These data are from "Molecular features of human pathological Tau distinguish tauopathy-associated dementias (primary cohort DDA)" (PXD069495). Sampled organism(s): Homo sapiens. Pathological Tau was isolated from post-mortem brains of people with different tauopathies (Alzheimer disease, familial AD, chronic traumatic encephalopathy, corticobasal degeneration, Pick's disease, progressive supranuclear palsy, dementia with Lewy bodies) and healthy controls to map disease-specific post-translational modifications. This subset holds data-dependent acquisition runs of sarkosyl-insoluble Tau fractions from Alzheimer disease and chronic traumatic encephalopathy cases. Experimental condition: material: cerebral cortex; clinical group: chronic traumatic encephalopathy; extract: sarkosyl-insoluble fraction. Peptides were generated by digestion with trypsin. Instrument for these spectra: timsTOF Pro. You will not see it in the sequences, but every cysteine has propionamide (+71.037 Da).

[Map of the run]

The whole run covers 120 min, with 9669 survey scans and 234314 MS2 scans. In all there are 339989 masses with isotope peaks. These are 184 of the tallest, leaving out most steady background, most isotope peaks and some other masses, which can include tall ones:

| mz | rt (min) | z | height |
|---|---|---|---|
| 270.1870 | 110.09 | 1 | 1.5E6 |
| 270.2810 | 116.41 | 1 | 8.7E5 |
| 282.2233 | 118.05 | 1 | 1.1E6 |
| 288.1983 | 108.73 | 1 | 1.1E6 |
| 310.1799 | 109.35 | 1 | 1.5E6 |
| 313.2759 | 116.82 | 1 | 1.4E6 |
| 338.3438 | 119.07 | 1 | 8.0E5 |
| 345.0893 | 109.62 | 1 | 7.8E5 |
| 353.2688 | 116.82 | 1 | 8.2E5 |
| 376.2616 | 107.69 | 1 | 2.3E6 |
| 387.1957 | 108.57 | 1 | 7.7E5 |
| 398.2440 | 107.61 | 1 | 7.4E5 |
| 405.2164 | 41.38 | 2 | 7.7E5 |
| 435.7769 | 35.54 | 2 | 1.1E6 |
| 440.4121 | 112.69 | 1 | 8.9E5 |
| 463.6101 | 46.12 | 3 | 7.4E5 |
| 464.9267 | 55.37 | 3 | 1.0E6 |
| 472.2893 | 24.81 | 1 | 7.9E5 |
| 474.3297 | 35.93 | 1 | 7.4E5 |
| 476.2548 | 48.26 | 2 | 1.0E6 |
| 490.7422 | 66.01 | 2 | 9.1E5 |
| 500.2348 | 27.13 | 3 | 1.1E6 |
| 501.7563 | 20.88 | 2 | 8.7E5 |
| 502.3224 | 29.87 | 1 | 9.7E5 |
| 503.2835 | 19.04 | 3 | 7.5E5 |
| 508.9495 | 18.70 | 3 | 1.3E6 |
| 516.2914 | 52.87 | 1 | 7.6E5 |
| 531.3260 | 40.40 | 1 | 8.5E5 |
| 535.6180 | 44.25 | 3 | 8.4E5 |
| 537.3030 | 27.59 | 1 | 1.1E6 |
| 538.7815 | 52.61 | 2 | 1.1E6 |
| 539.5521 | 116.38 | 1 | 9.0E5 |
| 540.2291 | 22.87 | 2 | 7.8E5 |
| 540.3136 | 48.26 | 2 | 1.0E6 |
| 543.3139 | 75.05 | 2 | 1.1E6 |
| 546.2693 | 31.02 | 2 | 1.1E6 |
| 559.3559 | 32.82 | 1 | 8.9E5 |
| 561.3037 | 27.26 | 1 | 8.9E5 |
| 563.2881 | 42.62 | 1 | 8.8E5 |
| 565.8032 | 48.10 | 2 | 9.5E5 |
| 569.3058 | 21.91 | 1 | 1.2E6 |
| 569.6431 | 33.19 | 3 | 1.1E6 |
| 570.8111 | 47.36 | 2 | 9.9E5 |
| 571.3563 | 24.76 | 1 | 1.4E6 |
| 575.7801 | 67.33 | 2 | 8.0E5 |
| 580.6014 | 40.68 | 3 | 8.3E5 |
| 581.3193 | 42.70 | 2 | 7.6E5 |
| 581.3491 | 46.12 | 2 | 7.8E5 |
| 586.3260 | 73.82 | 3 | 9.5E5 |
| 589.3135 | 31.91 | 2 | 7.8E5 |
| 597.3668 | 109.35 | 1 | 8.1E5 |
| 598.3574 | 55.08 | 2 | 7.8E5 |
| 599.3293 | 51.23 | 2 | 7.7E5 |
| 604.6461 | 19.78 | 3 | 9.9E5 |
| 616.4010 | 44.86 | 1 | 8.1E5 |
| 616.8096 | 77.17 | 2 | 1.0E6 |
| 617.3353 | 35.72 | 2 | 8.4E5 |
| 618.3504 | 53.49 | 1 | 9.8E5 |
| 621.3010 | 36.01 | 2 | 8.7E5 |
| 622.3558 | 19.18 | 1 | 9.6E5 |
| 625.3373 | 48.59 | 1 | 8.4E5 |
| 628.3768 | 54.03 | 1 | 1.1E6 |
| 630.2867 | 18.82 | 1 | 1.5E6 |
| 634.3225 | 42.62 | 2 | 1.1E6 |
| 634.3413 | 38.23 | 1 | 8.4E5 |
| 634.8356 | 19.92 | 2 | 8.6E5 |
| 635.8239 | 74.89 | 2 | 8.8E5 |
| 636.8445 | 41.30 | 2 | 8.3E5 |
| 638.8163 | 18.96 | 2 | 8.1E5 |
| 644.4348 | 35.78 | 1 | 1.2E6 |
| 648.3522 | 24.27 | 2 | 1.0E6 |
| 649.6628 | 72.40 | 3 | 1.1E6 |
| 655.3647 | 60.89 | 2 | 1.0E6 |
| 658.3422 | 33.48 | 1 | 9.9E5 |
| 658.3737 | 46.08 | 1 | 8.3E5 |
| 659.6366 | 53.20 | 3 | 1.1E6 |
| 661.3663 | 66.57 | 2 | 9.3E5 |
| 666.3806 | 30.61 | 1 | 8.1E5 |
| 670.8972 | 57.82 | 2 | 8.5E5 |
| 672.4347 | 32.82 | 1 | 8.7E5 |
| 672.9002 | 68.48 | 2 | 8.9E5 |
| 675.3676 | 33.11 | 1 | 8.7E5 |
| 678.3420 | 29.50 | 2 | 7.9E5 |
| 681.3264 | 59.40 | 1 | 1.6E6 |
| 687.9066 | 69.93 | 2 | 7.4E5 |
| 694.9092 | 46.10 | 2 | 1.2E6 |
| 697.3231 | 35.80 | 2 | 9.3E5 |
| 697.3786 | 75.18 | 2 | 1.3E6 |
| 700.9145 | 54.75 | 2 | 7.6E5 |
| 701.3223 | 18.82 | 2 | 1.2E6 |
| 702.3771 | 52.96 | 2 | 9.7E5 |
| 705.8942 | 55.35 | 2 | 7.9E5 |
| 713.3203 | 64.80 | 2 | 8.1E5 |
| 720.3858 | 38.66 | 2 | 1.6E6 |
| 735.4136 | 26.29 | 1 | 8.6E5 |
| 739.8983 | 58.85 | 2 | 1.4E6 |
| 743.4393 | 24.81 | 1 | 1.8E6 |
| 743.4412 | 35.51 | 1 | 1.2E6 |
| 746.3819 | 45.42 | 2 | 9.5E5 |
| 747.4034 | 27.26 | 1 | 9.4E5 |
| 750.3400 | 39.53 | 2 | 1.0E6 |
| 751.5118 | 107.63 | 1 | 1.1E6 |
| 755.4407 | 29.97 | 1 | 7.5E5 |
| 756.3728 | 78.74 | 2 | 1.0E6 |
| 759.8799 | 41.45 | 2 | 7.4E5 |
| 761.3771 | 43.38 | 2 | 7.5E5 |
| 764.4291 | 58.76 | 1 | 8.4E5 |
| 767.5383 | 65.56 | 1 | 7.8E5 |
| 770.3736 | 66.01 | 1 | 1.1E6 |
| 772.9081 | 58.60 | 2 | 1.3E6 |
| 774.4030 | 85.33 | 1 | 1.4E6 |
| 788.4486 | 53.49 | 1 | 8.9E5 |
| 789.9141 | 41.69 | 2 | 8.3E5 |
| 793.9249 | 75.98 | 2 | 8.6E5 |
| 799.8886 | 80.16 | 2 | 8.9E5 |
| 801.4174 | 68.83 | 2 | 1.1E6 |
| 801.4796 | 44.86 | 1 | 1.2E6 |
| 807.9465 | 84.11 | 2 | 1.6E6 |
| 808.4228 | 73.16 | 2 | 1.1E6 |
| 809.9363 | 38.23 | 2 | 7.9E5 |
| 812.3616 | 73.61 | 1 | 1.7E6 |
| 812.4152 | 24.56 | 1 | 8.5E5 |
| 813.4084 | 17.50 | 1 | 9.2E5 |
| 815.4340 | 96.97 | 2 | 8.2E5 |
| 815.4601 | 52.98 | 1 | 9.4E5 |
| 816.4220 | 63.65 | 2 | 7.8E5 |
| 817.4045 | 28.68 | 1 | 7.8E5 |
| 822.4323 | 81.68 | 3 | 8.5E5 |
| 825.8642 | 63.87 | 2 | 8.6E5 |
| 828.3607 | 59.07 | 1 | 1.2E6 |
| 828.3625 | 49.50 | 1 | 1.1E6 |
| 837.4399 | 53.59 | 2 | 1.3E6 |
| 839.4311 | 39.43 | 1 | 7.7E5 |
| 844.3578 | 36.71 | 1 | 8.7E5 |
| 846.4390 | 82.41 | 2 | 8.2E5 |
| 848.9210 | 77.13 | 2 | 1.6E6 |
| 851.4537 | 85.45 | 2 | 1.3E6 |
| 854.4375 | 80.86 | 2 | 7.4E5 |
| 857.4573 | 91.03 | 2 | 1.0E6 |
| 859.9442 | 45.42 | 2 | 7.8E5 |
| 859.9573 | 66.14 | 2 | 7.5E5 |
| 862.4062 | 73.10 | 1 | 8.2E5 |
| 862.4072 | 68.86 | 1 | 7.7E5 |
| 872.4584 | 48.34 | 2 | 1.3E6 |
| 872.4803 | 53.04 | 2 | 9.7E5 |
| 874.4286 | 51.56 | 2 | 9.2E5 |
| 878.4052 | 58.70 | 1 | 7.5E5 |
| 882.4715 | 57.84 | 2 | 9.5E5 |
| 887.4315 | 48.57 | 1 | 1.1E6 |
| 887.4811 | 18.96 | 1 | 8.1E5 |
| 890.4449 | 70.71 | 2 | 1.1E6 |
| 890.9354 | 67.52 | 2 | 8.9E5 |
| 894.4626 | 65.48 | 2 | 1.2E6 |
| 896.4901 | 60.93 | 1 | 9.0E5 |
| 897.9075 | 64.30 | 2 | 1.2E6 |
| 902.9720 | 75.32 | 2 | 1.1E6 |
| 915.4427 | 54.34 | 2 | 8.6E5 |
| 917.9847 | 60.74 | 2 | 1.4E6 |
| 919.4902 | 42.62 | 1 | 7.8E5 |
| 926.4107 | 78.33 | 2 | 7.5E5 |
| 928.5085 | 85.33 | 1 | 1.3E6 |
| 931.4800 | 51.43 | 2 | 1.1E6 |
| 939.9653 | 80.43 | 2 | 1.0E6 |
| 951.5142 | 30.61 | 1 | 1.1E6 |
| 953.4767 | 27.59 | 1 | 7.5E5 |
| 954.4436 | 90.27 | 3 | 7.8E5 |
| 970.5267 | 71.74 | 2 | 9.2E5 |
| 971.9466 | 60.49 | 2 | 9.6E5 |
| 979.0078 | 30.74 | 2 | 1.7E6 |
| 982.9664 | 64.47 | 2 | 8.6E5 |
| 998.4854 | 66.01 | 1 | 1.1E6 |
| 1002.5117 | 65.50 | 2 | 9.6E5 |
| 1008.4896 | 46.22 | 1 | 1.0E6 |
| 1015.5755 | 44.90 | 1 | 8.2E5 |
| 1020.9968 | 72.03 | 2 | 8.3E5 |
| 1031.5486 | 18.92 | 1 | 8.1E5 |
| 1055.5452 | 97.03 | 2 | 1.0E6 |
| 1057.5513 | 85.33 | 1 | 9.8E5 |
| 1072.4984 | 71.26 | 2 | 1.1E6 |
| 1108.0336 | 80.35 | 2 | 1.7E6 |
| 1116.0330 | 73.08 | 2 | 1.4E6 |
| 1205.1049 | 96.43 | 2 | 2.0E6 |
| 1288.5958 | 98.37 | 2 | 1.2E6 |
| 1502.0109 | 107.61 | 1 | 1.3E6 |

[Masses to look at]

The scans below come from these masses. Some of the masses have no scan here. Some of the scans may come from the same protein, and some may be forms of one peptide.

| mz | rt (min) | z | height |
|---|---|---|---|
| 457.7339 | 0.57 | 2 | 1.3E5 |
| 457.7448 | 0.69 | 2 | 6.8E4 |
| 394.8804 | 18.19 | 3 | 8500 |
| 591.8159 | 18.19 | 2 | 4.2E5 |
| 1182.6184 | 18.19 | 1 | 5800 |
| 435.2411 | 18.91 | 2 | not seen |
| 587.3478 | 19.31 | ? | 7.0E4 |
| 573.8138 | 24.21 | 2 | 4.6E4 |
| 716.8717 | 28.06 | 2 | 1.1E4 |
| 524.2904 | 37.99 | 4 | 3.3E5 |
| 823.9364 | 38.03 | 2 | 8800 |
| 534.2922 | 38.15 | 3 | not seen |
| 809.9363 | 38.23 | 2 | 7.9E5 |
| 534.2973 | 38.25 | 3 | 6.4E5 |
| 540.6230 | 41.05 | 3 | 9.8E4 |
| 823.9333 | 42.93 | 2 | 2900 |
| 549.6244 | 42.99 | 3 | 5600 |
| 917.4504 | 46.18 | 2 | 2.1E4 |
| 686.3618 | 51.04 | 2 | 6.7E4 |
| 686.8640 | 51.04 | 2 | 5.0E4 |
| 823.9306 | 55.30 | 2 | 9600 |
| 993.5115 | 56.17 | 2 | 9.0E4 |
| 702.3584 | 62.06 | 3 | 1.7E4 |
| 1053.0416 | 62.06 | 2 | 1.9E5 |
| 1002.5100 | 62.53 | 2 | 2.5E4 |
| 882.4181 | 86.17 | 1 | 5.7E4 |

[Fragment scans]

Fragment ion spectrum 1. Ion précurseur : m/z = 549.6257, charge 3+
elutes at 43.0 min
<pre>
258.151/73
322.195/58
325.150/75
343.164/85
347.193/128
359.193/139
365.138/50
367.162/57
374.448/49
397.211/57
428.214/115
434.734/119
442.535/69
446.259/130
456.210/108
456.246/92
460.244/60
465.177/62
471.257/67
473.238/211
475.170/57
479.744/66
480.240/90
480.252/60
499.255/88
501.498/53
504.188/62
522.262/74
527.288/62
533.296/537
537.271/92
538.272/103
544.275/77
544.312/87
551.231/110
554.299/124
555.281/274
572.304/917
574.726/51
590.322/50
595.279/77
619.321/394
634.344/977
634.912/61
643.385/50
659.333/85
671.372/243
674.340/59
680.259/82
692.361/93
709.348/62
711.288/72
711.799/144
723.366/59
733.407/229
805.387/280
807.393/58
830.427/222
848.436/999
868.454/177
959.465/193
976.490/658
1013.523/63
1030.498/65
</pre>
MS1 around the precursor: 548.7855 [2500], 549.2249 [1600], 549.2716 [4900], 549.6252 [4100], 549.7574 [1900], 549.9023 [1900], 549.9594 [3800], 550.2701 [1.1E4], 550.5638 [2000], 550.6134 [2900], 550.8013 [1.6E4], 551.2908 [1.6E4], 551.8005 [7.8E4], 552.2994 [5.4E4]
Labelled peaks:
| m/z | ion |
|---|---|
| 848.436 | y8 |
| 634.344 | y6 |
| 572.304 | b5 |
| 976.490 | y9 |
| 533.296 | y5 |
| 555.281 | b5-NH3 |
| 671.372 | b6 |
| 733.407 | y7 |
| 830.427 | y8-H2O |
| 473.238 | b4 |
| 959.465 | y9-NH3 |
| 359.193 | b3 |
| 446.259 | y4 |
| 347.193 | y3 |
| 554.299 | b5-H2O |
| 456.210 | b4-NH3 |
| 480.240 | y9-NH3++ |
| 544.312 | a5 |
| 343.164 | internal-ENV |
| 325.150 | internal-ENV-H2O |
| 471.257 | internal-KENV |
| 479.744 | y9-H2O++ |
| 1013.523 | b9 |
| 709.348 | y13++ |
Match: TKENVVQS[Formyl]VTSVAEK
P(correct): 90%
Close rivals: none in contention

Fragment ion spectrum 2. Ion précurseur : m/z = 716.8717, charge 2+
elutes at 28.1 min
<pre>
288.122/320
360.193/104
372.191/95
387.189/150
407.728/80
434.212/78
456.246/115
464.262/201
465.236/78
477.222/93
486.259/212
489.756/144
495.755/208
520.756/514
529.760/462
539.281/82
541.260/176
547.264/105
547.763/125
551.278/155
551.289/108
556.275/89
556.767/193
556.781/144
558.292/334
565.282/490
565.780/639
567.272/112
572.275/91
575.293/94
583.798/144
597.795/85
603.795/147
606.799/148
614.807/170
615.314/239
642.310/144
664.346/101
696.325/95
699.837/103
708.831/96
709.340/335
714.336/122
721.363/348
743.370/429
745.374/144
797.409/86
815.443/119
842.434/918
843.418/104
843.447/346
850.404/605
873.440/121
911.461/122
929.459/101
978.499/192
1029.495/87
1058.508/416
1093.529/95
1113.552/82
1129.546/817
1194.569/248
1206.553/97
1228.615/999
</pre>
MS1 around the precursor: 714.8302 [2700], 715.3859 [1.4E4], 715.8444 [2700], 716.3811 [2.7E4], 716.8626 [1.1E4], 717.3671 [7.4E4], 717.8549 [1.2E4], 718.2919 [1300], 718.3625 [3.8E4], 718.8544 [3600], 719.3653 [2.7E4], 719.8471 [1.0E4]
Labelled peaks:
| m/z | ion |
|---|---|
| 1228.615 | b12 |
| 842.434 | b8 |
| 1129.546 | b11 |
| 565.780 | b11++ 13C |
| 520.756 | b10-H2O++ |
| 565.282 | b11++ |
| 529.760 | b10++ |
| 743.370 | b7 |
| 1058.508 | b10 |
| 558.292 | b5 |
| 615.314 | b12++ 13C |
| 486.259 | y5-H2O |
| 556.767 | b11-NH3++ |
| 541.260 | b5-NH3 |
| 614.807 | b12++ |
| 387.189 | internal-AVSE |
| 911.461 | b9-H2O |
| 664.346 | b13++ |
| 929.459 | b9 |
| 372.191 | b7++ |
| 556.275 | b11-H2O++ |
| 465.236 | b9++ |
Match: TKEQANAVSEAVVS
P(correct): 99%
Close rivals: none in contention

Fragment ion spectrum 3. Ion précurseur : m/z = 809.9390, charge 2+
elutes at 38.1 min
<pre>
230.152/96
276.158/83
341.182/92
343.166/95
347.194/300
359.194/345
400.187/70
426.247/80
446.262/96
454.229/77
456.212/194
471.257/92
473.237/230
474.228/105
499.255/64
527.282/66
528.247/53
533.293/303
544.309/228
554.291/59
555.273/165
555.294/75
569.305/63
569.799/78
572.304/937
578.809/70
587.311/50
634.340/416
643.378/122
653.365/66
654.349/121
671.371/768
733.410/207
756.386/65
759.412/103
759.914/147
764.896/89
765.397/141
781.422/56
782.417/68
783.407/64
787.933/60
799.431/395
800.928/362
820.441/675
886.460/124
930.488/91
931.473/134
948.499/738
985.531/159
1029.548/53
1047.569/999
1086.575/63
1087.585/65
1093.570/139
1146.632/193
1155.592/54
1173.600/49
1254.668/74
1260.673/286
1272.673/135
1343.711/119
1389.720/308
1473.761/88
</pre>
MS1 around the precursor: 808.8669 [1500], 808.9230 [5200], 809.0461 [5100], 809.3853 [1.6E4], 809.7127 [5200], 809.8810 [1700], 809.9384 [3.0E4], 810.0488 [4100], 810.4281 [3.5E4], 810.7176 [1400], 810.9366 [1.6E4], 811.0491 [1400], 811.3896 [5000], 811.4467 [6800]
Relative to scan 1, the neutral mass is about 27.99 Da lighter. Recurring here: scan 1's b4, b5, b6, y3, y4, y5, y6 and y7. Shifted by that mass: that scan's b9 to 985.531, y8 to 820.441, y9 to 948.499.
Labelled peaks:
| m/z | ion |
|---|---|
| 1047.569 | y10 |
| 572.304 | b5 |
| 671.371 | b6 |
| 948.499 | y9 |
| 820.441 | y8 |
| 634.340 | y6 |
| 799.431 | b7 |
| 800.928 | precursor-H2O++ |
| 359.194 | b3 |
| 1389.720 | y13 |
| 533.293 | y5 |
| 347.194 | y3 |
| 1260.673 | y12 |
| 473.237 | b4 |
| 544.309 | a5 |
| 733.410 | y7 |
| 456.212 | b4-NH3 |
| 1146.632 | y11 |
| 555.273 | b5-NH3 |
| 985.531 | b9 |
| 759.914 | y14++ 13C |
| 1272.673 | b12 |
| 931.473 | y9-NH3 |
| 886.460 | b8 |
| 643.378 | a6 |
| 654.349 | b6-NH3 |
| 1343.711 | b13 |
| 759.412 | y14++ |
| 230.152 | b2 |
| 446.262 | y4 |
| 341.182 | b3-H2O |
| 471.257 | internal-KENV |
| 930.488 | y9-H2O |
| 276.158 | y2 |
| 1254.668 | b12-H2O |
| 782.417 | b7-NH3 |
| 653.365 | b6-H2O |
| 1087.585 | b10 13C |
| 1086.575 | b10 |
| 554.291 | b5-H2O |
| 781.422 | b7-H2O |
| 1155.592 | b11-H2O |
| 1029.548 | y10-H2O |
| 587.311 | b11++ |
| 1173.600 | b11 |
Match: TKENVVQSVTSVAEK
P(correct): 99%
Close rivals: none in contention

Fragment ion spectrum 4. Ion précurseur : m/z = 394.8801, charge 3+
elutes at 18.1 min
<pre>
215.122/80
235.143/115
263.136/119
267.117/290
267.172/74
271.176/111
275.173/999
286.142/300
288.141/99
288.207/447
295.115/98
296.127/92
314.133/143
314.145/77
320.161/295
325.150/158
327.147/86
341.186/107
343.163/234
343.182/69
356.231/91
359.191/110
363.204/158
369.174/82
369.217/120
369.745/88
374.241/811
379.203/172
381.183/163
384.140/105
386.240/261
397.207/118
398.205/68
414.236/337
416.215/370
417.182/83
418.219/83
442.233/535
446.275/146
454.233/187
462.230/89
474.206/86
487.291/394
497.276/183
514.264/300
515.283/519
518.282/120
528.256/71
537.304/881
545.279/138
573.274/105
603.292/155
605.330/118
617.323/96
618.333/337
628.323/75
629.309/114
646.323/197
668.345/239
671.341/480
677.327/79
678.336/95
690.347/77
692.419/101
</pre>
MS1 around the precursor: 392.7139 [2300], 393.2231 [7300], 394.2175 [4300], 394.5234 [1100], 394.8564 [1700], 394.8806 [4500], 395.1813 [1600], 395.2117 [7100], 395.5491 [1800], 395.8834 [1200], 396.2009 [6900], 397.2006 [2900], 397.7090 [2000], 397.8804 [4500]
Labelled peaks:
| m/z | ion |
|---|---|
| 275.173 | y3 |
| 537.304 | y5 |
| 374.241 | y4 |
| 515.283 | b5 |
| 487.291 | a5 |
| 416.215 | b4 |
| 414.236 | internal-KEGV |
| 618.333 | a6 |
| 286.142 | internal-EGV |
| 320.161 | internal-YVG |
| 668.345 | y6 |
| 646.323 | b6 |
| 497.276 | b5-H2O |
| 359.191 | b3 |
| 341.186 | b3-H2O |
| 356.231 | y4-H2O |
| 417.182 | internal-EGVM |
| 398.205 | b4-H2O |
Match: TKEGVMYVGAK
P(correct): 99%
Close rivals: none in contention

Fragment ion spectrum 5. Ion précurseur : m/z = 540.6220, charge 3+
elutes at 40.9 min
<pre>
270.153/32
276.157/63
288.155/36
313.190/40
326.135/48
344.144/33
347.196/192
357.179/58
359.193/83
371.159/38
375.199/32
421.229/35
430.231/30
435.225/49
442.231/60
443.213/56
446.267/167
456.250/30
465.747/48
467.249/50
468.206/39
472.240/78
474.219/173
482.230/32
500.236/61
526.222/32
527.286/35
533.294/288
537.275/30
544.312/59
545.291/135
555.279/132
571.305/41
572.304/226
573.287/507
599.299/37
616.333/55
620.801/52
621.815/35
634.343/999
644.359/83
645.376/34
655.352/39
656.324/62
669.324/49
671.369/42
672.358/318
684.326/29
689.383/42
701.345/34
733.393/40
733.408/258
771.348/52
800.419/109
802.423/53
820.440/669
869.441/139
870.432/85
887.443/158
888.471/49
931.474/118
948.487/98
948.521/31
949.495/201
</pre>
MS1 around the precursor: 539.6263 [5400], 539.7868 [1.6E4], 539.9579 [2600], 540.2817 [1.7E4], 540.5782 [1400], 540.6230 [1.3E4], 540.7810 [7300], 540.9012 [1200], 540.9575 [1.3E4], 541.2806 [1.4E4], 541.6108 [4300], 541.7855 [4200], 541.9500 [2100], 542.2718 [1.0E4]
Compared with scan 3, the neutral mass is about 0.98 Da heavier. The peaks in common include that scan's y2, y3, y4, y5, y6, y7, y8 and y9. Shifted by that mass: that scan's b4 to 474.219, b5 to 573.287, b6 to 672.358, b7 to 800.419, b8 to 887.443.
Labelled peaks:
| m/z | ion |
|---|---|
| 634.343 | y6 |
| 820.440 | y8 |
| 573.287 | b5 |
| 672.358 | b6 |
| 533.294 | y5 |
| 733.408 | y7 |
| 347.196 | y3 |
| 474.219 | b4 |
| 446.267 | y4 |
| 887.443 | b8 |
| 869.441 | b8-H2O |
| 545.291 | a5 |
| 555.279 | b5-H2O |
| 931.474 | y9-NH3 |
| 800.419 | b7 |
| 948.487 | y9 |
| 870.432 | b8-NH3 |
| 359.193 | b3 |
| 644.359 | a6 |
| 472.240 | internal-KEN[Deamidated]V |
| 276.157 | y2 |
| 442.231 | internal-N[Deamidated]VVQ |
| 443.213 | internal-EN[Deamidated]VV |
| 616.333 | y6-H2O |
| 802.423 | y8-H2O |
| 435.225 | b8-H2O++ |
| 465.747 | y9-H2O++ |
| 326.135 | internal-EN[Deamidated]V-H2O |
| 288.155 | internal-SVT |
| 421.229 | y12+++ |
| 344.144 | internal-EN[Deamidated]V |
Match: TKEN[Deamidated]VVQSVTSVAEK
P(correct): 99%
Close rivals: none in contention

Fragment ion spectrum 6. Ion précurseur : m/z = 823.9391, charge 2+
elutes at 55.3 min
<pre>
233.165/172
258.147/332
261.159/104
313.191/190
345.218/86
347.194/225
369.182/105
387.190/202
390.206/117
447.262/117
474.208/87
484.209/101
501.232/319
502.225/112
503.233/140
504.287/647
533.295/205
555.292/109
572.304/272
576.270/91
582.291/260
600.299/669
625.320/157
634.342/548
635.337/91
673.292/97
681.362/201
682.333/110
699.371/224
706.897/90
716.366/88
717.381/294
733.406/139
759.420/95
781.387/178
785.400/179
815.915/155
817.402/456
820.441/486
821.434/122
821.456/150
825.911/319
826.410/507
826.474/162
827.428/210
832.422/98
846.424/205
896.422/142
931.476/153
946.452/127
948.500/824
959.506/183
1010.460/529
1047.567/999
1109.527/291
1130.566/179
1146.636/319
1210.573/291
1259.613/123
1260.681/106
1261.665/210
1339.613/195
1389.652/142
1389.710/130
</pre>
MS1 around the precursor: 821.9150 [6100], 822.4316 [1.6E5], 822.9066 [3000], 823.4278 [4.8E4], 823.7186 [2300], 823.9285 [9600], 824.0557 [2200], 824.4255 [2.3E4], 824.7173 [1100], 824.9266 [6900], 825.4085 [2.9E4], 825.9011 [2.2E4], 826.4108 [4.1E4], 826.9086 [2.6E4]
Same neutral mass as scan 1, in a different charge state, but 12 min later. A modification may sit on another residue here, which would move the fragments between the two sites. Shared peaks include that scan's y3, y5, y6 and y7.
Labelled peaks:
| m/z | ion |
|---|---|
| 1047.567 | y10 |
| 948.500 | y9 |
| 600.299 | b5 |
| 634.342 | y6 |
| 820.441 | y8 |
| 258.147 | b2 |
| 1146.636 | y11 |
| 501.232 | b4 |
| 572.304 | a5 |
| 582.291 | b5-H2O |
| 347.194 | y3 |
| 699.371 | b6 |
| 827.428 | b7 |
| 533.295 | y5 |
| 387.190 | b3 |
| 681.362 | b6-H2O |
| 931.476 | y9-NH3 |
| 733.406 | y7 |
| 1389.710 | y13 |
| 682.333 | b6-NH3 |
| 1260.681 | y12 |
| 369.182 | b3-H2O |
| 484.209 | b4-NH3 |
| 759.420 | y14++ |
Match: [Formyl]-TKENVVQSVTSVAEK
P(correct): 70%
Close rivals: TK[Formyl]ENVVQSVTSVAEK (15%)
The doubt is over which residue is modified.

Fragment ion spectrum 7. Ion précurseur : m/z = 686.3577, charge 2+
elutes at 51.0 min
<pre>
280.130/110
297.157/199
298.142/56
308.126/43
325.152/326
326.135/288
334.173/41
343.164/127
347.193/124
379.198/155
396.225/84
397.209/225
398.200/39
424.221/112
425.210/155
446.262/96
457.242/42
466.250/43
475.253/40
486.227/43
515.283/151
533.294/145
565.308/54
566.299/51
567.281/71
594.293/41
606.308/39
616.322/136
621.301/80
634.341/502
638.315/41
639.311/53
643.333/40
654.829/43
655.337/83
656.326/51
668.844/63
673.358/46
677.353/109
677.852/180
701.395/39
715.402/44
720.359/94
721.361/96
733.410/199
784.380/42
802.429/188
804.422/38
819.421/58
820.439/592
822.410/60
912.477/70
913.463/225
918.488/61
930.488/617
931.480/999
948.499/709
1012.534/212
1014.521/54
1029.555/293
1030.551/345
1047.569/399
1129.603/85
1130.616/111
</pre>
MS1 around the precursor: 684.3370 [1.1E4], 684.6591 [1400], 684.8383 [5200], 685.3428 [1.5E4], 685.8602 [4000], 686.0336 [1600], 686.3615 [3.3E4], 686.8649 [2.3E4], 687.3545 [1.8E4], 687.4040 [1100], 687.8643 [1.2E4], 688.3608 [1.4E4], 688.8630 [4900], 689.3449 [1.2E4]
Labelled peaks: no ion series assigned
Match: no confident match

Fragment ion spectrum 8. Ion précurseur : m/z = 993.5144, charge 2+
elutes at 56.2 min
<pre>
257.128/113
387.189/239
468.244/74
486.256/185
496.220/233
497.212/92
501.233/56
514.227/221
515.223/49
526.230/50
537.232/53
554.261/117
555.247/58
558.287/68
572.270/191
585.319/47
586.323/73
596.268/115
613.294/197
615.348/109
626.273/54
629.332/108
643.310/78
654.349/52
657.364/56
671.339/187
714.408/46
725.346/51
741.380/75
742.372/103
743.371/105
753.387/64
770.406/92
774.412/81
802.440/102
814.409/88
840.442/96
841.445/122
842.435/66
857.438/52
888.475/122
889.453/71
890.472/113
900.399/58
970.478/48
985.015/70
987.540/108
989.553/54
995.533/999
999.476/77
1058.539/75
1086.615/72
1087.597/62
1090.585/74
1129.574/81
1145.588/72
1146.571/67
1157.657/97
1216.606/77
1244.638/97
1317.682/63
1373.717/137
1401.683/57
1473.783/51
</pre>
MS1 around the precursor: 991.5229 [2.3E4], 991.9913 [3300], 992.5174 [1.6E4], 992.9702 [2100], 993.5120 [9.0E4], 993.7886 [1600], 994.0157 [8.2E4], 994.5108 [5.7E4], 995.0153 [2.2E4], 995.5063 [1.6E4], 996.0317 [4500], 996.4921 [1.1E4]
Labelled peaks:
| m/z | ion |
|---|---|
| 387.189 | internal-AVSE |
| 496.220 | b5-H2O |
| 514.227 | b5 |
| 613.294 | b6 |
| 1373.717 | y14 |
| 888.475 | y9 |
| 596.268 | b6-NH3 |
| 615.348 | y6 |
| 987.540 | y10 |
| 1157.657 | y12 |
| 999.476 | b10 |
| 1086.615 | y11 |
| 985.015 | precursor-NH3++ |
| 900.399 | b9 |
| 714.408 | y7 |
Match: EQANAVSEAVVSSVNTVAT[Dehydrated]K
P(correct): 15%
Close rivals: EQANAVSEAVVSSVNT[Dehydrated]VATK (15%)
The doubt is over which residue is modified.

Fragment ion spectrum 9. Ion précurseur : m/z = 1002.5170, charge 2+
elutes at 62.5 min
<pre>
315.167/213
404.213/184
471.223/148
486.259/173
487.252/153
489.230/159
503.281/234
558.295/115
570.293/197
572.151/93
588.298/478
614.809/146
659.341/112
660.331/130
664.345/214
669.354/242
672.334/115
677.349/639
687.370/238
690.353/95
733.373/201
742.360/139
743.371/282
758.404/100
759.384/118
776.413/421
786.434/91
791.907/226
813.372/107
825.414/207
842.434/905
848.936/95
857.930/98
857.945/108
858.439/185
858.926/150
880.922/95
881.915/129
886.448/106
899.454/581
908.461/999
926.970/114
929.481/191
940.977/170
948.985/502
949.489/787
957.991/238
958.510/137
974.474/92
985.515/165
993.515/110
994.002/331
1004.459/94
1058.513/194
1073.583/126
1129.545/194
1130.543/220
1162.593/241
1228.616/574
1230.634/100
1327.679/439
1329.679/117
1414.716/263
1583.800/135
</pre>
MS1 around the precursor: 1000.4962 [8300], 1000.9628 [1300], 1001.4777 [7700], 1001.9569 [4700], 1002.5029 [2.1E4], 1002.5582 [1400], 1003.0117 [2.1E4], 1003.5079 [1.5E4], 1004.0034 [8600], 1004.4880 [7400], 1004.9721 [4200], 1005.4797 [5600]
Compared with scan 2, this peptide measures about 571.29 Da heavier. Shared peaks include scan 2's b7, b8, b9, b10, b11, b12, b12++ and b13++.
Labelled peaks:
| m/z | ion |
|---|---|
| 908.461 | b18++ |
| 842.434 | b8 |
| 949.489 | b19-NH3++ |
| 677.349 | y7 |
| 899.454 | b18-H2O++ |
| 1228.616 | b12 |
| 948.985 | b19-H2O++ |
| 1327.679 | b13 |
| 776.413 | y8 |
| 994.002 | precursor-NH3++ |
| 743.371 | b7 |
| 1414.716 | b14 |
| 1162.593 | y12 |
| 957.991 | b19++ |
| 503.281 | y5 |
| 791.907 | b16-H2O++ |
| 1130.543 | b11 13C |
| 664.345 | b13++ |
| 315.167 | internal-VNT |
| 825.414 | b8-NH3 |
| 1058.513 | b10 |
| 1129.545 | b11 |
| 929.481 | b9 |
| 858.439 | b17++ 13C |
| 404.213 | y4 |
| 486.259 | y5-NH3 |
| 487.252 | b4 |
| 614.809 | b12++ |
| 1583.800 | b16-NH3 |
| 759.384 | y8-NH3 |
| 558.295 | b5 |
| 672.334 | b6 |
| 659.341 | y7-H2O |
| 993.515 | precursor-H2O++ |
| 758.404 | y8-H2O |
| 857.930 | b17++ |
| 848.936 | b17-H2O++ |
Match: TKEQANAVSEAVVSSVNTVA
P(correct): 99%
Close rivals: none in contention

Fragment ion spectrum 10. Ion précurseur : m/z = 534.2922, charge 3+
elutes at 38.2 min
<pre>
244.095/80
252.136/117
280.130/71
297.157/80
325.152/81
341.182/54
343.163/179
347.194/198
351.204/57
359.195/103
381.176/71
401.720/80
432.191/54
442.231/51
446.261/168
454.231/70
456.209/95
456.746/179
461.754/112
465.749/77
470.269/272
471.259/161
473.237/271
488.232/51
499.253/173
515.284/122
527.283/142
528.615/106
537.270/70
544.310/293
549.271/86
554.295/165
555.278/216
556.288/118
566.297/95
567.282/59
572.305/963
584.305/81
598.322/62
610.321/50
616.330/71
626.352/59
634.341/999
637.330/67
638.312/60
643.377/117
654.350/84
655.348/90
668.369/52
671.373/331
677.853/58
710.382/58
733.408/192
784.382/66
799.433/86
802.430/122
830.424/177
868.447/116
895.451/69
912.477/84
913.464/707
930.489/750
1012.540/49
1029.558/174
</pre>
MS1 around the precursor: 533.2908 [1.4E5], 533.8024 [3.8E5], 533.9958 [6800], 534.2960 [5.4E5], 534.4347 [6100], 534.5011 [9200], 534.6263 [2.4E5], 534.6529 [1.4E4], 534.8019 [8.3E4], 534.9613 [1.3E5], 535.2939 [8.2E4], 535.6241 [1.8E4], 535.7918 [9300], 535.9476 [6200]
Relative to scan 3, this peptide measures about 18.01 Da lighter. Shared peaks include that scan's b4, b5, b6, b7, y3, y4, y6 and y7. Shifted by that mass: scan 3's b8 to 868.447, y8 to 802.430, y9 to 930.489, y10 to 1029.558.
Labelled peaks:
| m/z | ion |
|---|---|
| 634.341 | y6 |
| 572.305 | b5 |
| 930.489 | y9 |
| 913.464 | y9-NH3 |
| 671.373 | b6 |
| 544.310 | a5 |
| 473.237 | b4 |
| 555.278 | b5-NH3 |
| 347.194 | y3 |
| 733.408 | y7 |
| 343.163 | internal-ENV |
| 456.746 | y9-H2O++ |
| 1029.558 | y10 |
| 446.261 | y4 |
| 554.295 | b5-H2O |
| 471.259 | internal-KENV |
| 515.284 | y10++ |
| 802.430 | y8 |
| 643.377 | a6 |
| 868.447 | b8 |
| 528.615 | precursor-NH3+++ |
| 359.195 | b3 |
| 456.209 | b4-NH3 |
| 799.433 | b7 |
| 912.477 | y9-H2O |
| 654.350 | b6-NH3 |
| 325.152 | internal-ENV-H2O |
| 297.157 | internal-VQS[Dehydrated] |
| 244.095 | internal-EN |
| 401.720 | y8++ |
| 465.749 | y9++ |
| 616.330 | y6-H2O |
| 677.853 | y13-NH3++ |
| 341.182 | b3-H2O |
| 442.231 | internal-ENVV |
| 1012.540 | y10-NH3 |
Match: TKENVVQS[Dehydrated]VTSVAEK
P(correct): 80%
Close rivals: TKENVVQSVTS[Dehydrated]VAEK (5%)
The doubt is over which residue is modified.

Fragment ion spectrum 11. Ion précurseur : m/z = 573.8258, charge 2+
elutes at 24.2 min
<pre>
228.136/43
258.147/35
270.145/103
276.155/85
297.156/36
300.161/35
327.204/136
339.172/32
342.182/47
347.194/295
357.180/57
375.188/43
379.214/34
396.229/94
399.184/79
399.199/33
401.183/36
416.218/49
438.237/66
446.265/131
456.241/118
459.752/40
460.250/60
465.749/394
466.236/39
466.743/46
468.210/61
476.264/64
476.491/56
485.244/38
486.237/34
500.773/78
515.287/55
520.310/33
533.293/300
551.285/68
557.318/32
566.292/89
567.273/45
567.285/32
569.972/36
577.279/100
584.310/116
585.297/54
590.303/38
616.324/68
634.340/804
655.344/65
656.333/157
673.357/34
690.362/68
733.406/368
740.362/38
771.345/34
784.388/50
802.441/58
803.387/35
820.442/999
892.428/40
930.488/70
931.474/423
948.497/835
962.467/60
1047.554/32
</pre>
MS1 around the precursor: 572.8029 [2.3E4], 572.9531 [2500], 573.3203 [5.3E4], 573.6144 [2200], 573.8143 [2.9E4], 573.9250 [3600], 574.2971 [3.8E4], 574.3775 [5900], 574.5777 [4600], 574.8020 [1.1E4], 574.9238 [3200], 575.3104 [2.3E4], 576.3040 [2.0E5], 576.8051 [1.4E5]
Against scan 3, this peptide measures about 472.23 Da lighter. The peaks in common include that scan's y3, y4, y5, y6, y7, y8, y9 and y10. Moved by the same mass: scan 3's b7 to 327.204 (b3 here).
Labelled peaks:
| m/z | ion |
|---|---|
| 820.442 | y8 |
| 948.497 | y9 |
| 634.340 | y6 |
| 931.474 | y9-NH3 |
| 465.749 | y9-H2O++ |
| 733.406 | y7 |
| 533.293 | y5 |
| 347.194 | y3 |
| 327.204 | b3 |
| 446.265 | y4 |
| 396.229 | b4-H2O |
| 276.155 | y2 |
| 930.488 | y9-H2O |
| 616.324 | y6-H2O |
| 802.441 | y8-H2O |
| 515.287 | y5-H2O |
| 375.188 | internal-SVTS |
| 228.136 | internal-VQ |
| 466.236 | y9-NH3++ |
| 258.147 | y2-H2O |
| 1047.554 | y10 |
Match: VVQSVTSVAEK
P(correct): 99%
Close rivals: none in contention

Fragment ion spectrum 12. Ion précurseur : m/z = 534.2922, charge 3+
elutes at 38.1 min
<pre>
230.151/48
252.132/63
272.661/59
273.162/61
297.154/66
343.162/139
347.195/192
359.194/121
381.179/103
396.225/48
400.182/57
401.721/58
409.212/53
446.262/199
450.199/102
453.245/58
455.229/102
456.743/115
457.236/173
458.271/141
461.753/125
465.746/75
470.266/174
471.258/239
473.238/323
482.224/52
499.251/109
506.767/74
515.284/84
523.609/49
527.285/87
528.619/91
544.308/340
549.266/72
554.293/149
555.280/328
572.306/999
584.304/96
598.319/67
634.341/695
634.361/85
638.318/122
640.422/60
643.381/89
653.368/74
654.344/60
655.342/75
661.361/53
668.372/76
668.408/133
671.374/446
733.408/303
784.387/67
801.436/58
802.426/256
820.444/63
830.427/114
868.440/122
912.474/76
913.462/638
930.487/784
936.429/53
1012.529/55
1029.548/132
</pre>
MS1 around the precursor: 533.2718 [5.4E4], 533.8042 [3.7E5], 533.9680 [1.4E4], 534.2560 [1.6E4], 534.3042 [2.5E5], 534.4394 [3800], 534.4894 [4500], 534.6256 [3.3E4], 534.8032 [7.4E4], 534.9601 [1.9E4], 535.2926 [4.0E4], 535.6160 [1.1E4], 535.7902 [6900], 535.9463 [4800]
Relative to scan 3, this peptide measures about 18.01 Da lighter. Recurring here: scan 3's b3, b4, b5, b6, y3, y4, y6 and y7. Moved by the same mass: that scan's b8 to 868.440, y8 to 802.426, y9 to 930.487, y10 to 1029.548.
Labelled peaks:
| m/z | ion |
|---|---|
| 572.306 | b5 |
| 930.487 | y9 |
| 634.341 | y6 |
| 913.462 | y9-NH3 |
| 671.374 | b6 |
| 544.308 | a5 |
| 555.280 | b5-NH3 |
| 473.238 | b4 |
| 733.408 | y7 |
| 802.426 | y8 |
| 471.258 | internal-KENV |
| 446.262 | y4 |
| 347.195 | y3 |
| 457.236 | y9-NH3++ |
| 554.293 | b5-H2O |
| 343.162 | internal-ENV |
| 1029.548 | y10 |
| 868.440 | b8 |
| 359.194 | b3 |
| 456.743 | y9-H2O++ |
| 455.229 | b4-H2O |
| 528.619 | precursor-NH3+++ |
| 643.381 | a6 |
| 515.284 | y10++ |
| 912.474 | y9-H2O |
| 465.746 | y9++ |
| 506.767 | y10-NH3++ |
| 653.368 | b6-H2O |
| 297.154 | internal-VQS[Dehydrated] |
| 654.344 | b6-NH3 |
| 401.721 | y8++ |
| 1012.529 | y10-NH3 |
| 396.225 | internal-VVQS[Dehydrated] |
| 230.151 | b2 |
Match: TKENVVQS[Dehydrated]VTSVAEK
P(correct): 85%
Close rivals: none in contention

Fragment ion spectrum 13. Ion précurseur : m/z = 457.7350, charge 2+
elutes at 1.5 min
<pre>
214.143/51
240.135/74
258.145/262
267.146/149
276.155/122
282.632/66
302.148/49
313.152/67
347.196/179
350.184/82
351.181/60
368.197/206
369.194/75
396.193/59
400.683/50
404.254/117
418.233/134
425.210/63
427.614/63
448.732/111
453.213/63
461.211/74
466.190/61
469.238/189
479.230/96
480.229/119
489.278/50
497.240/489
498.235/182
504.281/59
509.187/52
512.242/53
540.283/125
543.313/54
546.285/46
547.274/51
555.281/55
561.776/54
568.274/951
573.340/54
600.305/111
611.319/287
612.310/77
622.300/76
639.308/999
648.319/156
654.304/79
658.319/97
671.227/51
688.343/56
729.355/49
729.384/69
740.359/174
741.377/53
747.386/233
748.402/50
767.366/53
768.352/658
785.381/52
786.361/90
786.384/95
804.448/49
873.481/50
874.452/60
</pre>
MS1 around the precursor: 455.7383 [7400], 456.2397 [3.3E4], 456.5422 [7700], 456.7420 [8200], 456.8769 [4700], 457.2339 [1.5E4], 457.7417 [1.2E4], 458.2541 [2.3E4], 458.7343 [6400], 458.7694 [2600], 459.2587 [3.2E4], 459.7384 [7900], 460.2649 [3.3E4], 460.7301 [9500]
Labelled peaks: no ion series assigned
Match: not identified

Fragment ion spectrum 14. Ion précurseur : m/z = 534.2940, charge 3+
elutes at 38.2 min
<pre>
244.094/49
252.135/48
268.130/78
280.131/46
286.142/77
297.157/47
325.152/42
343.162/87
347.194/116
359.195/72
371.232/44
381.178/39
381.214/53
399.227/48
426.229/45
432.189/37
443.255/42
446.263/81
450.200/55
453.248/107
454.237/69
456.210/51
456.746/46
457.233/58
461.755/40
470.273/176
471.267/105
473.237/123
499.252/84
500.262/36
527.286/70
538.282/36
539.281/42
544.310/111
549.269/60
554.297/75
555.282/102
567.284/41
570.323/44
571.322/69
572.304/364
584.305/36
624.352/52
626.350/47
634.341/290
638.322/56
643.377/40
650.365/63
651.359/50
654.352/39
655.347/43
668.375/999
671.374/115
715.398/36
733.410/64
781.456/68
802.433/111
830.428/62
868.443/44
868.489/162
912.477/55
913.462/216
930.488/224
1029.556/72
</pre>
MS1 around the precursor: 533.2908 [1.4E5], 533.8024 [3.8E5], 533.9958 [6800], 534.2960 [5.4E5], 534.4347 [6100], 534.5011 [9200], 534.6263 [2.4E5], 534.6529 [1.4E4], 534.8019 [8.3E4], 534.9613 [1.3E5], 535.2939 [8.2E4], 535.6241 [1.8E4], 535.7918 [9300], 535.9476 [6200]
Labelled peaks: no ion series assigned
Match: none found

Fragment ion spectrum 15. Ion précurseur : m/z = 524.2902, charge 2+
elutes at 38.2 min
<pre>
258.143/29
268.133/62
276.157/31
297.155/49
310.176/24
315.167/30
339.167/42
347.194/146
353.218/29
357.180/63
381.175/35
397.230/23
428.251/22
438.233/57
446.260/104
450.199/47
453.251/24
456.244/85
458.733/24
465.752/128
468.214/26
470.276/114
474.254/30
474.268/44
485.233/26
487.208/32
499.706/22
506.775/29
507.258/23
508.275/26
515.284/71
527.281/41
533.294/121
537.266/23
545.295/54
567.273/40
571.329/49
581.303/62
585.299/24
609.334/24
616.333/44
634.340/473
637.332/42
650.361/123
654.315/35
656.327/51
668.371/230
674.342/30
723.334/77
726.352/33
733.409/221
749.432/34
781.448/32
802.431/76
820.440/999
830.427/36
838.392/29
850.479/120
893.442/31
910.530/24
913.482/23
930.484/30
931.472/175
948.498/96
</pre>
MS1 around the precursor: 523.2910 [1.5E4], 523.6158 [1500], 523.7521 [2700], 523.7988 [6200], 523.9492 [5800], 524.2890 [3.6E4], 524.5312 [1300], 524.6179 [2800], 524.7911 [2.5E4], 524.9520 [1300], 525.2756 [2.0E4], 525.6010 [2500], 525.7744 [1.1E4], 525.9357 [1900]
Relative to scan 11, this peptide measures about 99.07 Da lighter. Shared peaks include scan 11's y2, y3, y4, y5, y6, y7, y8 and y9.
Labelled peaks:
| m/z | ion |
|---|---|
| 820.440 | y8 |
| 634.340 | y6 |
| 733.409 | y7 |
| 931.472 | y9-NH3 |
| 347.194 | y3 |
| 465.752 | y9-H2O++ |
| 533.294 | y5 |
| 446.260 | y4 |
| 948.498 | y9 |
| 802.431 | y8-H2O |
| 515.284 | b5 |
| 297.155 | b3-H2O |
| 616.333 | y6-H2O |
| 276.157 | y2 |
| 315.167 | b3 |
| 930.484 | y9-H2O |
| 258.143 | y2-H2O |
| 428.251 | y4-H2O |
Match: VQSVTSVAEK
P(correct): 99%
Close rivals: none in contention

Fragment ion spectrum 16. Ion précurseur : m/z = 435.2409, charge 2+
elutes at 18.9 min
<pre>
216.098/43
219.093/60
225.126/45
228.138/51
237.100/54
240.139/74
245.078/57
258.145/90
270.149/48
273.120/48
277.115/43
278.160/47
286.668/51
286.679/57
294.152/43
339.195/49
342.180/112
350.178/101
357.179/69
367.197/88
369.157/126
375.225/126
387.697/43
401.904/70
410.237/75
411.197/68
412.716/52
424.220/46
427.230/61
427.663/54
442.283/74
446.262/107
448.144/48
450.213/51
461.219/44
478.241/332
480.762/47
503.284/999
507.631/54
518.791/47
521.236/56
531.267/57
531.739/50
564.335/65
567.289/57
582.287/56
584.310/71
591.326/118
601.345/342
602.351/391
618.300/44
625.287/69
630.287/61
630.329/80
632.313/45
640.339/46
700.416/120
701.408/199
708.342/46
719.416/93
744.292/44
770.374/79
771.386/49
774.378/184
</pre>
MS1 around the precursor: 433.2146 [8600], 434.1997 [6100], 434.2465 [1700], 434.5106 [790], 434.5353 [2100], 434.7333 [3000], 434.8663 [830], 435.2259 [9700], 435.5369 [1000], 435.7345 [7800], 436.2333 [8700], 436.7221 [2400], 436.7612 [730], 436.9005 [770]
Labelled peaks:
| m/z | ion |
|---|---|
| 503.284 | y5 |
| 602.351 | y6 |
| 375.225 | y3 |
| 446.262 | y4 |
| 258.145 | y2-H2O |
| 367.197 | b4 |
| 357.179 | internal-GAVE |
| 424.220 | b5 |
Match: [Glu->pyro-Glu]-EGVVGAVEK
P(correct): 75%
Close rivals: none in contention

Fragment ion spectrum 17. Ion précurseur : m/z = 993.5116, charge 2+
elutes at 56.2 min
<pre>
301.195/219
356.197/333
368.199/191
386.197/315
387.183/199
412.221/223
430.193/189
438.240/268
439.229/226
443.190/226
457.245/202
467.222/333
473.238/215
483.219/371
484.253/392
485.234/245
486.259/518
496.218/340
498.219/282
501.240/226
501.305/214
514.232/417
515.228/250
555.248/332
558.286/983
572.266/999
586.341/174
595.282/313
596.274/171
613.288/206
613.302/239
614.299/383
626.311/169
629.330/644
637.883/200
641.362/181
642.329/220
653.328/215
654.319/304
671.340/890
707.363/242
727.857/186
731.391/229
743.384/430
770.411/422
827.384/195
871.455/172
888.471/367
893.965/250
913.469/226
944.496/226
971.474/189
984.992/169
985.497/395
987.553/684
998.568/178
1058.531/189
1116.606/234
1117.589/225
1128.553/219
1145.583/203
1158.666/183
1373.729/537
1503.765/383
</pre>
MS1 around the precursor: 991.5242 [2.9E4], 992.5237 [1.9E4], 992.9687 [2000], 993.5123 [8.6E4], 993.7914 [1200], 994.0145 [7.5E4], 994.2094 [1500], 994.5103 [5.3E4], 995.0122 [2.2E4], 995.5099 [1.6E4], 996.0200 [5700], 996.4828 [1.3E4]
Labelled peaks: no ion series assigned
Match: unidentified

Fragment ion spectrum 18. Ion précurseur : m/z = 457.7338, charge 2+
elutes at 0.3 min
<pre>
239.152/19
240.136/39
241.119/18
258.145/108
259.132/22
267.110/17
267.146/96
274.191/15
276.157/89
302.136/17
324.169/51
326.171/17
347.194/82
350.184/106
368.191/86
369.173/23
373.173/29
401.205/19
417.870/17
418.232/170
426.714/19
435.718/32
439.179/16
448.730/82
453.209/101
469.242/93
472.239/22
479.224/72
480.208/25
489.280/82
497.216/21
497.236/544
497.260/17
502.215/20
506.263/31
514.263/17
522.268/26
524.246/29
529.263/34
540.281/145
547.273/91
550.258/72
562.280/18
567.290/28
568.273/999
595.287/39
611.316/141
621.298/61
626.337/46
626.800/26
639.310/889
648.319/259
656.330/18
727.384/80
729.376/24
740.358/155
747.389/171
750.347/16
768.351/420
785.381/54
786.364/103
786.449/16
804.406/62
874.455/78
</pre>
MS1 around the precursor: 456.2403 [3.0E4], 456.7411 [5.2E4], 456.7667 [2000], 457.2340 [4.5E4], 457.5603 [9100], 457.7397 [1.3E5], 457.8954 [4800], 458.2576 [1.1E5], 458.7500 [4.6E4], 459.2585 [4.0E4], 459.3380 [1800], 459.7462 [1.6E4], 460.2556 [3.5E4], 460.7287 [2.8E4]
Labelled peaks: no ion series assigned
Match: unidentified

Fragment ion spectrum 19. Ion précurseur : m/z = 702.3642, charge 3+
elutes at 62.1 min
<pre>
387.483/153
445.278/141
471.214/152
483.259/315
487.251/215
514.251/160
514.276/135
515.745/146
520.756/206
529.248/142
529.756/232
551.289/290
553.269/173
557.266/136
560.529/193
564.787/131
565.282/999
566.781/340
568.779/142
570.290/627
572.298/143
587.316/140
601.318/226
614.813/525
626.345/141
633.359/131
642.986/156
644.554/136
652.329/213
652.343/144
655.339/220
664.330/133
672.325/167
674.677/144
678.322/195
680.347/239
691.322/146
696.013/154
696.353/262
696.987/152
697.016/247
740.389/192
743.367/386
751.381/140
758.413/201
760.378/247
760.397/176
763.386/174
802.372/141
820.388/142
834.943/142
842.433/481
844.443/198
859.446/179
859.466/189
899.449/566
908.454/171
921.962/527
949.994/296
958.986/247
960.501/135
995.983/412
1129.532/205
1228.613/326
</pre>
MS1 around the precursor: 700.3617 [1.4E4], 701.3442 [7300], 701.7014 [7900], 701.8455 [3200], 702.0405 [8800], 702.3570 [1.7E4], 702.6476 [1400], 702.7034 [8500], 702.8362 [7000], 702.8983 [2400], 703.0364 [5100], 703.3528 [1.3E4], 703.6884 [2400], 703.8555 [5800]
Compared with scan 9, this peptide measures about 101.05 Da heavier. The peaks in common include that scan's b4, b6, b7, b8, b11, b12, b12++ and b18++.
Labelled peaks:
| m/z | ion |
|---|---|
| 565.282 | b11++ |
| 899.449 | b18-H2O++ |
| 614.813 | b12++ |
| 842.433 | b8 |
| 743.367 | b7 |
| 1228.613 | b12 |
| 696.353 | precursor-H2O+++ |
| 760.378 | y8-H2O |
| 529.756 | b10++ |
| 655.339 | b13-H2O++ |
| 487.251 | b4 |
| 520.756 | b10-H2O++ |
| 1129.532 | b11 |
| 859.446 | y9-H2O |
| 908.454 | b18++ |
| 672.325 | b6 |
| 751.381 | b15++ |
Match: TKEQANAVSEAVVSSVNTVAT
P(correct): 90%
Close rivals: none in contention

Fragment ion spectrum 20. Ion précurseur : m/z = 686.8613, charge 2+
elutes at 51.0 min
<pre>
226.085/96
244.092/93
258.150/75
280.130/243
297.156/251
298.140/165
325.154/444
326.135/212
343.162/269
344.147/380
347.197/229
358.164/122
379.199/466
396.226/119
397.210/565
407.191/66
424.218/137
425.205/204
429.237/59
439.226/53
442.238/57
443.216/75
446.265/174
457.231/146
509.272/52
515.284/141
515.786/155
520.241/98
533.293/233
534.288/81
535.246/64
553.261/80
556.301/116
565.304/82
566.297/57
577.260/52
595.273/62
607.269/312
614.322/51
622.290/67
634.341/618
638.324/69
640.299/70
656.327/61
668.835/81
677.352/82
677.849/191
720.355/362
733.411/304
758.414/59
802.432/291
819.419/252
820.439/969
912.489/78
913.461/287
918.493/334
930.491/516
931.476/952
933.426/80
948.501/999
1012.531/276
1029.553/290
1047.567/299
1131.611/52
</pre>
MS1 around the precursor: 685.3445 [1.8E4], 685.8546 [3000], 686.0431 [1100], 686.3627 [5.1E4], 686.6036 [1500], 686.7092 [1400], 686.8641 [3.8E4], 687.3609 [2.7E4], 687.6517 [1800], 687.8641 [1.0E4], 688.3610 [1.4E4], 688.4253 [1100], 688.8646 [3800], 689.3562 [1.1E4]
Labelled peaks: no ion series assigned
Match: not identified

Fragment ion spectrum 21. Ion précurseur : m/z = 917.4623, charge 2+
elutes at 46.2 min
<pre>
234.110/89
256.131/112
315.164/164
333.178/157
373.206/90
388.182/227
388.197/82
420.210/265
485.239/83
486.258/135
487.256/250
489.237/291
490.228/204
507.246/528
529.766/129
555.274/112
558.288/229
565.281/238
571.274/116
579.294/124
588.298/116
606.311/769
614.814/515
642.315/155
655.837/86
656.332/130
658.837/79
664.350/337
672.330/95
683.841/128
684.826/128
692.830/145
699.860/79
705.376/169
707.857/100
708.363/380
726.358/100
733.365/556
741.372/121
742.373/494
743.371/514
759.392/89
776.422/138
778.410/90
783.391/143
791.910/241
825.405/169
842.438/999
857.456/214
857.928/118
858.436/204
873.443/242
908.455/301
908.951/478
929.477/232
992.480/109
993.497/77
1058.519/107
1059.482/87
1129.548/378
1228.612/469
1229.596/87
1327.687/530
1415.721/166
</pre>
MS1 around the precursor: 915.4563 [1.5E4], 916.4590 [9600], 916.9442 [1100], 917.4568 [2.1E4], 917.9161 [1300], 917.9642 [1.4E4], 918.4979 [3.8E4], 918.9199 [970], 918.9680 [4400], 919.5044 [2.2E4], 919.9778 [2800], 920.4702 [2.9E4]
Relative to scan 9, the neutral mass is about 170.11 Da lighter. Shared peaks include scan 9's b9, b10, b11, b12, b12++, b13, b13++ and b17++. Shifted by that mass: that scan's y4 to 234.110 (y2 here), y5 to 333.178 (y3 here), y7 to 507.246 (y5 here), y8 to 606.311 (y6 here), y12 to 992.480 (y10 here).
Labelled peaks:
| m/z | ion |
|---|---|
| 842.438 | b8 |
| 606.311 | y6 |
| 1327.687 | b13 |
| 507.246 | y5 |
| 614.814 | b12++ |
| 743.371 | b7 |
| 742.373 | b15-H2O++ |
| 908.951 | precursor-NH3++ |
| 1228.612 | b12 |
| 1129.548 | b11 |
| 664.350 | b13++ |
| 908.455 | precursor-H2O++ |
| 489.237 | y5-H2O |
| 420.210 | y4 |
| 487.256 | b4 |
| 791.910 | b16-H2O++ |
| 565.281 | b11++ |
| 929.477 | b9 |
| 558.288 | b5 |
| 388.182 | internal-SSVN |
| 858.436 | y17-NH3++ |
| 705.376 | y7 |
| 825.405 | b8-NH3 |
| 315.164 | y3-H2O |
| 333.178 | y3 |
| 776.422 | y8 |
| 529.766 | b10++ |
| 857.928 | b17++ |
| 588.298 | y6-H2O |
| 992.480 | y10 |
| 1058.519 | b10 |
| 707.857 | b14++ |
| 672.330 | b6 |
| 373.206 | internal-VVSS |
| 234.110 | y2 |
| 759.392 | y8-NH3 |
| 655.837 | b13-NH3++ |
Match: TKEQANAVSEAVVSSVNT
P(correct): 99%
Close rivals: none in contention

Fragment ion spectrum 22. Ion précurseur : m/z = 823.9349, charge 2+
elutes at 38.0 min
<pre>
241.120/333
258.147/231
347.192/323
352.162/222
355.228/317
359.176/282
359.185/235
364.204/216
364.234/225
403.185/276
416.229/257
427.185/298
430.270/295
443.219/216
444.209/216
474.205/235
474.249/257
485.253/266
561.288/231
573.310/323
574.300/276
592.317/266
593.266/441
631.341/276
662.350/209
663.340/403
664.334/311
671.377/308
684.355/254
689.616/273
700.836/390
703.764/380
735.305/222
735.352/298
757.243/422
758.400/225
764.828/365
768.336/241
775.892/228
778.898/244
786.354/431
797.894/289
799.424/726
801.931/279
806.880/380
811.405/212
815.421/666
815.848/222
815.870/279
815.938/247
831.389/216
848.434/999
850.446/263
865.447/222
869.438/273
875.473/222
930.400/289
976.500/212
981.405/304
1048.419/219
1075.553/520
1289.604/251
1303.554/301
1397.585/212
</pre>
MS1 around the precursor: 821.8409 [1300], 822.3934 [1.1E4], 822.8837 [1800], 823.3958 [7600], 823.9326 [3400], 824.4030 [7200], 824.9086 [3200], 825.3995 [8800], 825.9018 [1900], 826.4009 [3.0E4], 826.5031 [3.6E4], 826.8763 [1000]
Labelled peaks:
| m/z | ion |
|---|---|
| 848.434 | y8 |
| 799.424 | b7 |
| 815.421 | precursor-NH3++ |
| 1075.553 | y10 |
| 700.836 | y13-NH3++ |
| 347.192 | y3 |
| 671.377 | b6 |
| 403.185 | internal-SVTS[Formyl] |
| 869.438 | b8-NH3 |
| 258.147 | y2-H2O |
| 561.288 | y5 |
| 976.500 | y9 |
Match: TKENVVQSVTS[Formyl]VAEK
P(correct): 25%
Close rivals: TKENVVQSVTSVAEK[Formyl] (10%)
The doubt is over which residue is modified.

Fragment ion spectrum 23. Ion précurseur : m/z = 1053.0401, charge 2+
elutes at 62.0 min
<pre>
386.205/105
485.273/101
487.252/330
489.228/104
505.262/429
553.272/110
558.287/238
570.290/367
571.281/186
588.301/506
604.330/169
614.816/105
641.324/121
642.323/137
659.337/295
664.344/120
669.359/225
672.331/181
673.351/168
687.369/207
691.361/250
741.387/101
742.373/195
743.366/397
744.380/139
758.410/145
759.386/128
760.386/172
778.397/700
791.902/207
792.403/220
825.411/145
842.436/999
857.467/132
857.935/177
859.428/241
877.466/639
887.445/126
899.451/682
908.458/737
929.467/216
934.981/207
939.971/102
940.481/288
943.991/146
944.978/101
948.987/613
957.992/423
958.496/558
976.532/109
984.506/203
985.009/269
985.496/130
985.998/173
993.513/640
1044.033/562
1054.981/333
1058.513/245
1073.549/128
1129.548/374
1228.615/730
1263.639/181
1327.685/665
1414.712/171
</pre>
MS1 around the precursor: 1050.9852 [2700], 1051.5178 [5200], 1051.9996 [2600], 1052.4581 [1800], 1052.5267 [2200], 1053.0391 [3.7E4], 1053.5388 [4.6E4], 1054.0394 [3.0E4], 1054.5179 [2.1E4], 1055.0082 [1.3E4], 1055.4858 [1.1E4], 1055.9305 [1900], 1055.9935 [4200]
Same neutral mass as scan 19, in a different charge state and at about the same time. The peaks in common include that scan's b4, b6, b7, b8, b11, b12, b12++ and b18++.
Labelled peaks:
| m/z | ion |
|---|---|
| 842.436 | b8 |
| 908.458 | b18++ |
| 1228.615 | b12 |
| 778.397 | y8 |
| 899.451 | b18-H2O++ |
| 1327.685 | b13 |
| 993.513 | b20++ |
| 877.466 | y9 |
| 948.987 | b19-H2O++ |
| 1044.033 | precursor-H2O++ |
| 958.496 | b19++ 13C |
| 505.262 | y5 |
| 957.992 | b19++ |
| 743.366 | b7 |
| 1129.548 | b11 |
| 487.252 | b4 |
| 985.009 | b20-H2O++ 13C |
| 691.361 | y7 |
| 1058.513 | b10 |
| 558.287 | b5 |
| 792.403 | b16-NH3++ |
| 929.467 | b9 |
| 791.902 | b16-H2O++ |
| 984.506 | b20-H2O++ |
| 742.373 | b15-H2O++ |
| 672.331 | b6 |
| 1263.639 | y13 |
| 857.935 | b17++ |
| 760.386 | y8-H2O |
| 1414.712 | b14 |
| 604.330 | y6 |
| 673.351 | y7-H2O |
| 825.411 | b8-NH3 |
| 664.344 | b13++ |
| 976.532 | y10 |
| 386.205 | internal-KEQ |
| 614.816 | b12++ |
Match: TKEQANAVSEAVVSSVNTVAT
P(correct): 99%
Close rivals: none in contention

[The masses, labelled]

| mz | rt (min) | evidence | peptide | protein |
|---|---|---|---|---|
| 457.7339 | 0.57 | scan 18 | unknown | - |
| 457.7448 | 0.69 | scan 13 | unknown | - |
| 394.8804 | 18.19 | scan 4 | TKEGVMYVGAK | SNCG |
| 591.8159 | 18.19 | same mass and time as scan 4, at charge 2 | TKEGVMYVGAK | SNCG |
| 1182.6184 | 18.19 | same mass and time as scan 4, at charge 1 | TKEGVMYVGAK | SNCG |
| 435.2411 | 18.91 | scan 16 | [Glu->pyro-Glu]-EGVVGAVEK (uncertain) | SNCG, if the peptide is right |
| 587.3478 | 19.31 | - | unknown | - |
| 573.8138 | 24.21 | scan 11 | VVQSVTSVAEK | SNCG |
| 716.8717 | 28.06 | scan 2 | TKEQANAVSEAVVS | SNCG |
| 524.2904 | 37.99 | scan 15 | VQSVTSVAEK | SNCG |
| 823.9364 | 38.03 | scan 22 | TKENVVQSVTS[Formyl]VAEK (only a guess) | SNCG, if the peptide is right |
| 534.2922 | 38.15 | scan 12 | TKENVVQS[Dehydrated]VTSVAEK | SNCG |
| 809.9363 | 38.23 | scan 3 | TKENVVQSVTSVAEK | SNCG |
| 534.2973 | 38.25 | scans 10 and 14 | TKENVVQS[Dehydrated]VTSVAEK (site uncertain) | SNCG |
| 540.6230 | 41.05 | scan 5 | TKEN[Deamidated]VVQSVTSVAEK | SNCG |
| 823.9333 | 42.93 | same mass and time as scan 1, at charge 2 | TKENVVQS[Formyl]VTSVAEK | SNCG |
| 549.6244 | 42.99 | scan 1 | TKENVVQS[Formyl]VTSVAEK | SNCG |
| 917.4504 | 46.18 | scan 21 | TKEQANAVSEAVVSSVNT | SNCG |
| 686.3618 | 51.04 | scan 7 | unknown | - |
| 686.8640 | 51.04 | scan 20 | unknown | - |
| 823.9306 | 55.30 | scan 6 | [Formyl]-TKENVVQSVTSVAEK (site uncertain) | SNCG |
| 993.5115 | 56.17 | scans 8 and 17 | EQANAVSEAVVSSVNTVAT[Dehydrated]K (only a guess) | SNCG, if the peptide is right |
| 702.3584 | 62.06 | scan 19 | TKEQANAVSEAVVSSVNTVAT | SNCG |
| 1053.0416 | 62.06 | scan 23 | TKEQANAVSEAVVSSVNTVAT | SNCG |
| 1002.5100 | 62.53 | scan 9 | TKEQANAVSEAVVSSVNTVA | SNCG |
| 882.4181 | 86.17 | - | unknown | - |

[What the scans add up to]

- Scans 1, 2, 3, 4, 5, 6, 9, 10, 11, 12, 15, 19, 21 and 23: 8 peptides of Gamma-synuclein (SNCG, O76070). These scans cover residues 33-79 of its 127 residues. Scans 8, 16 and 22 may belong here too.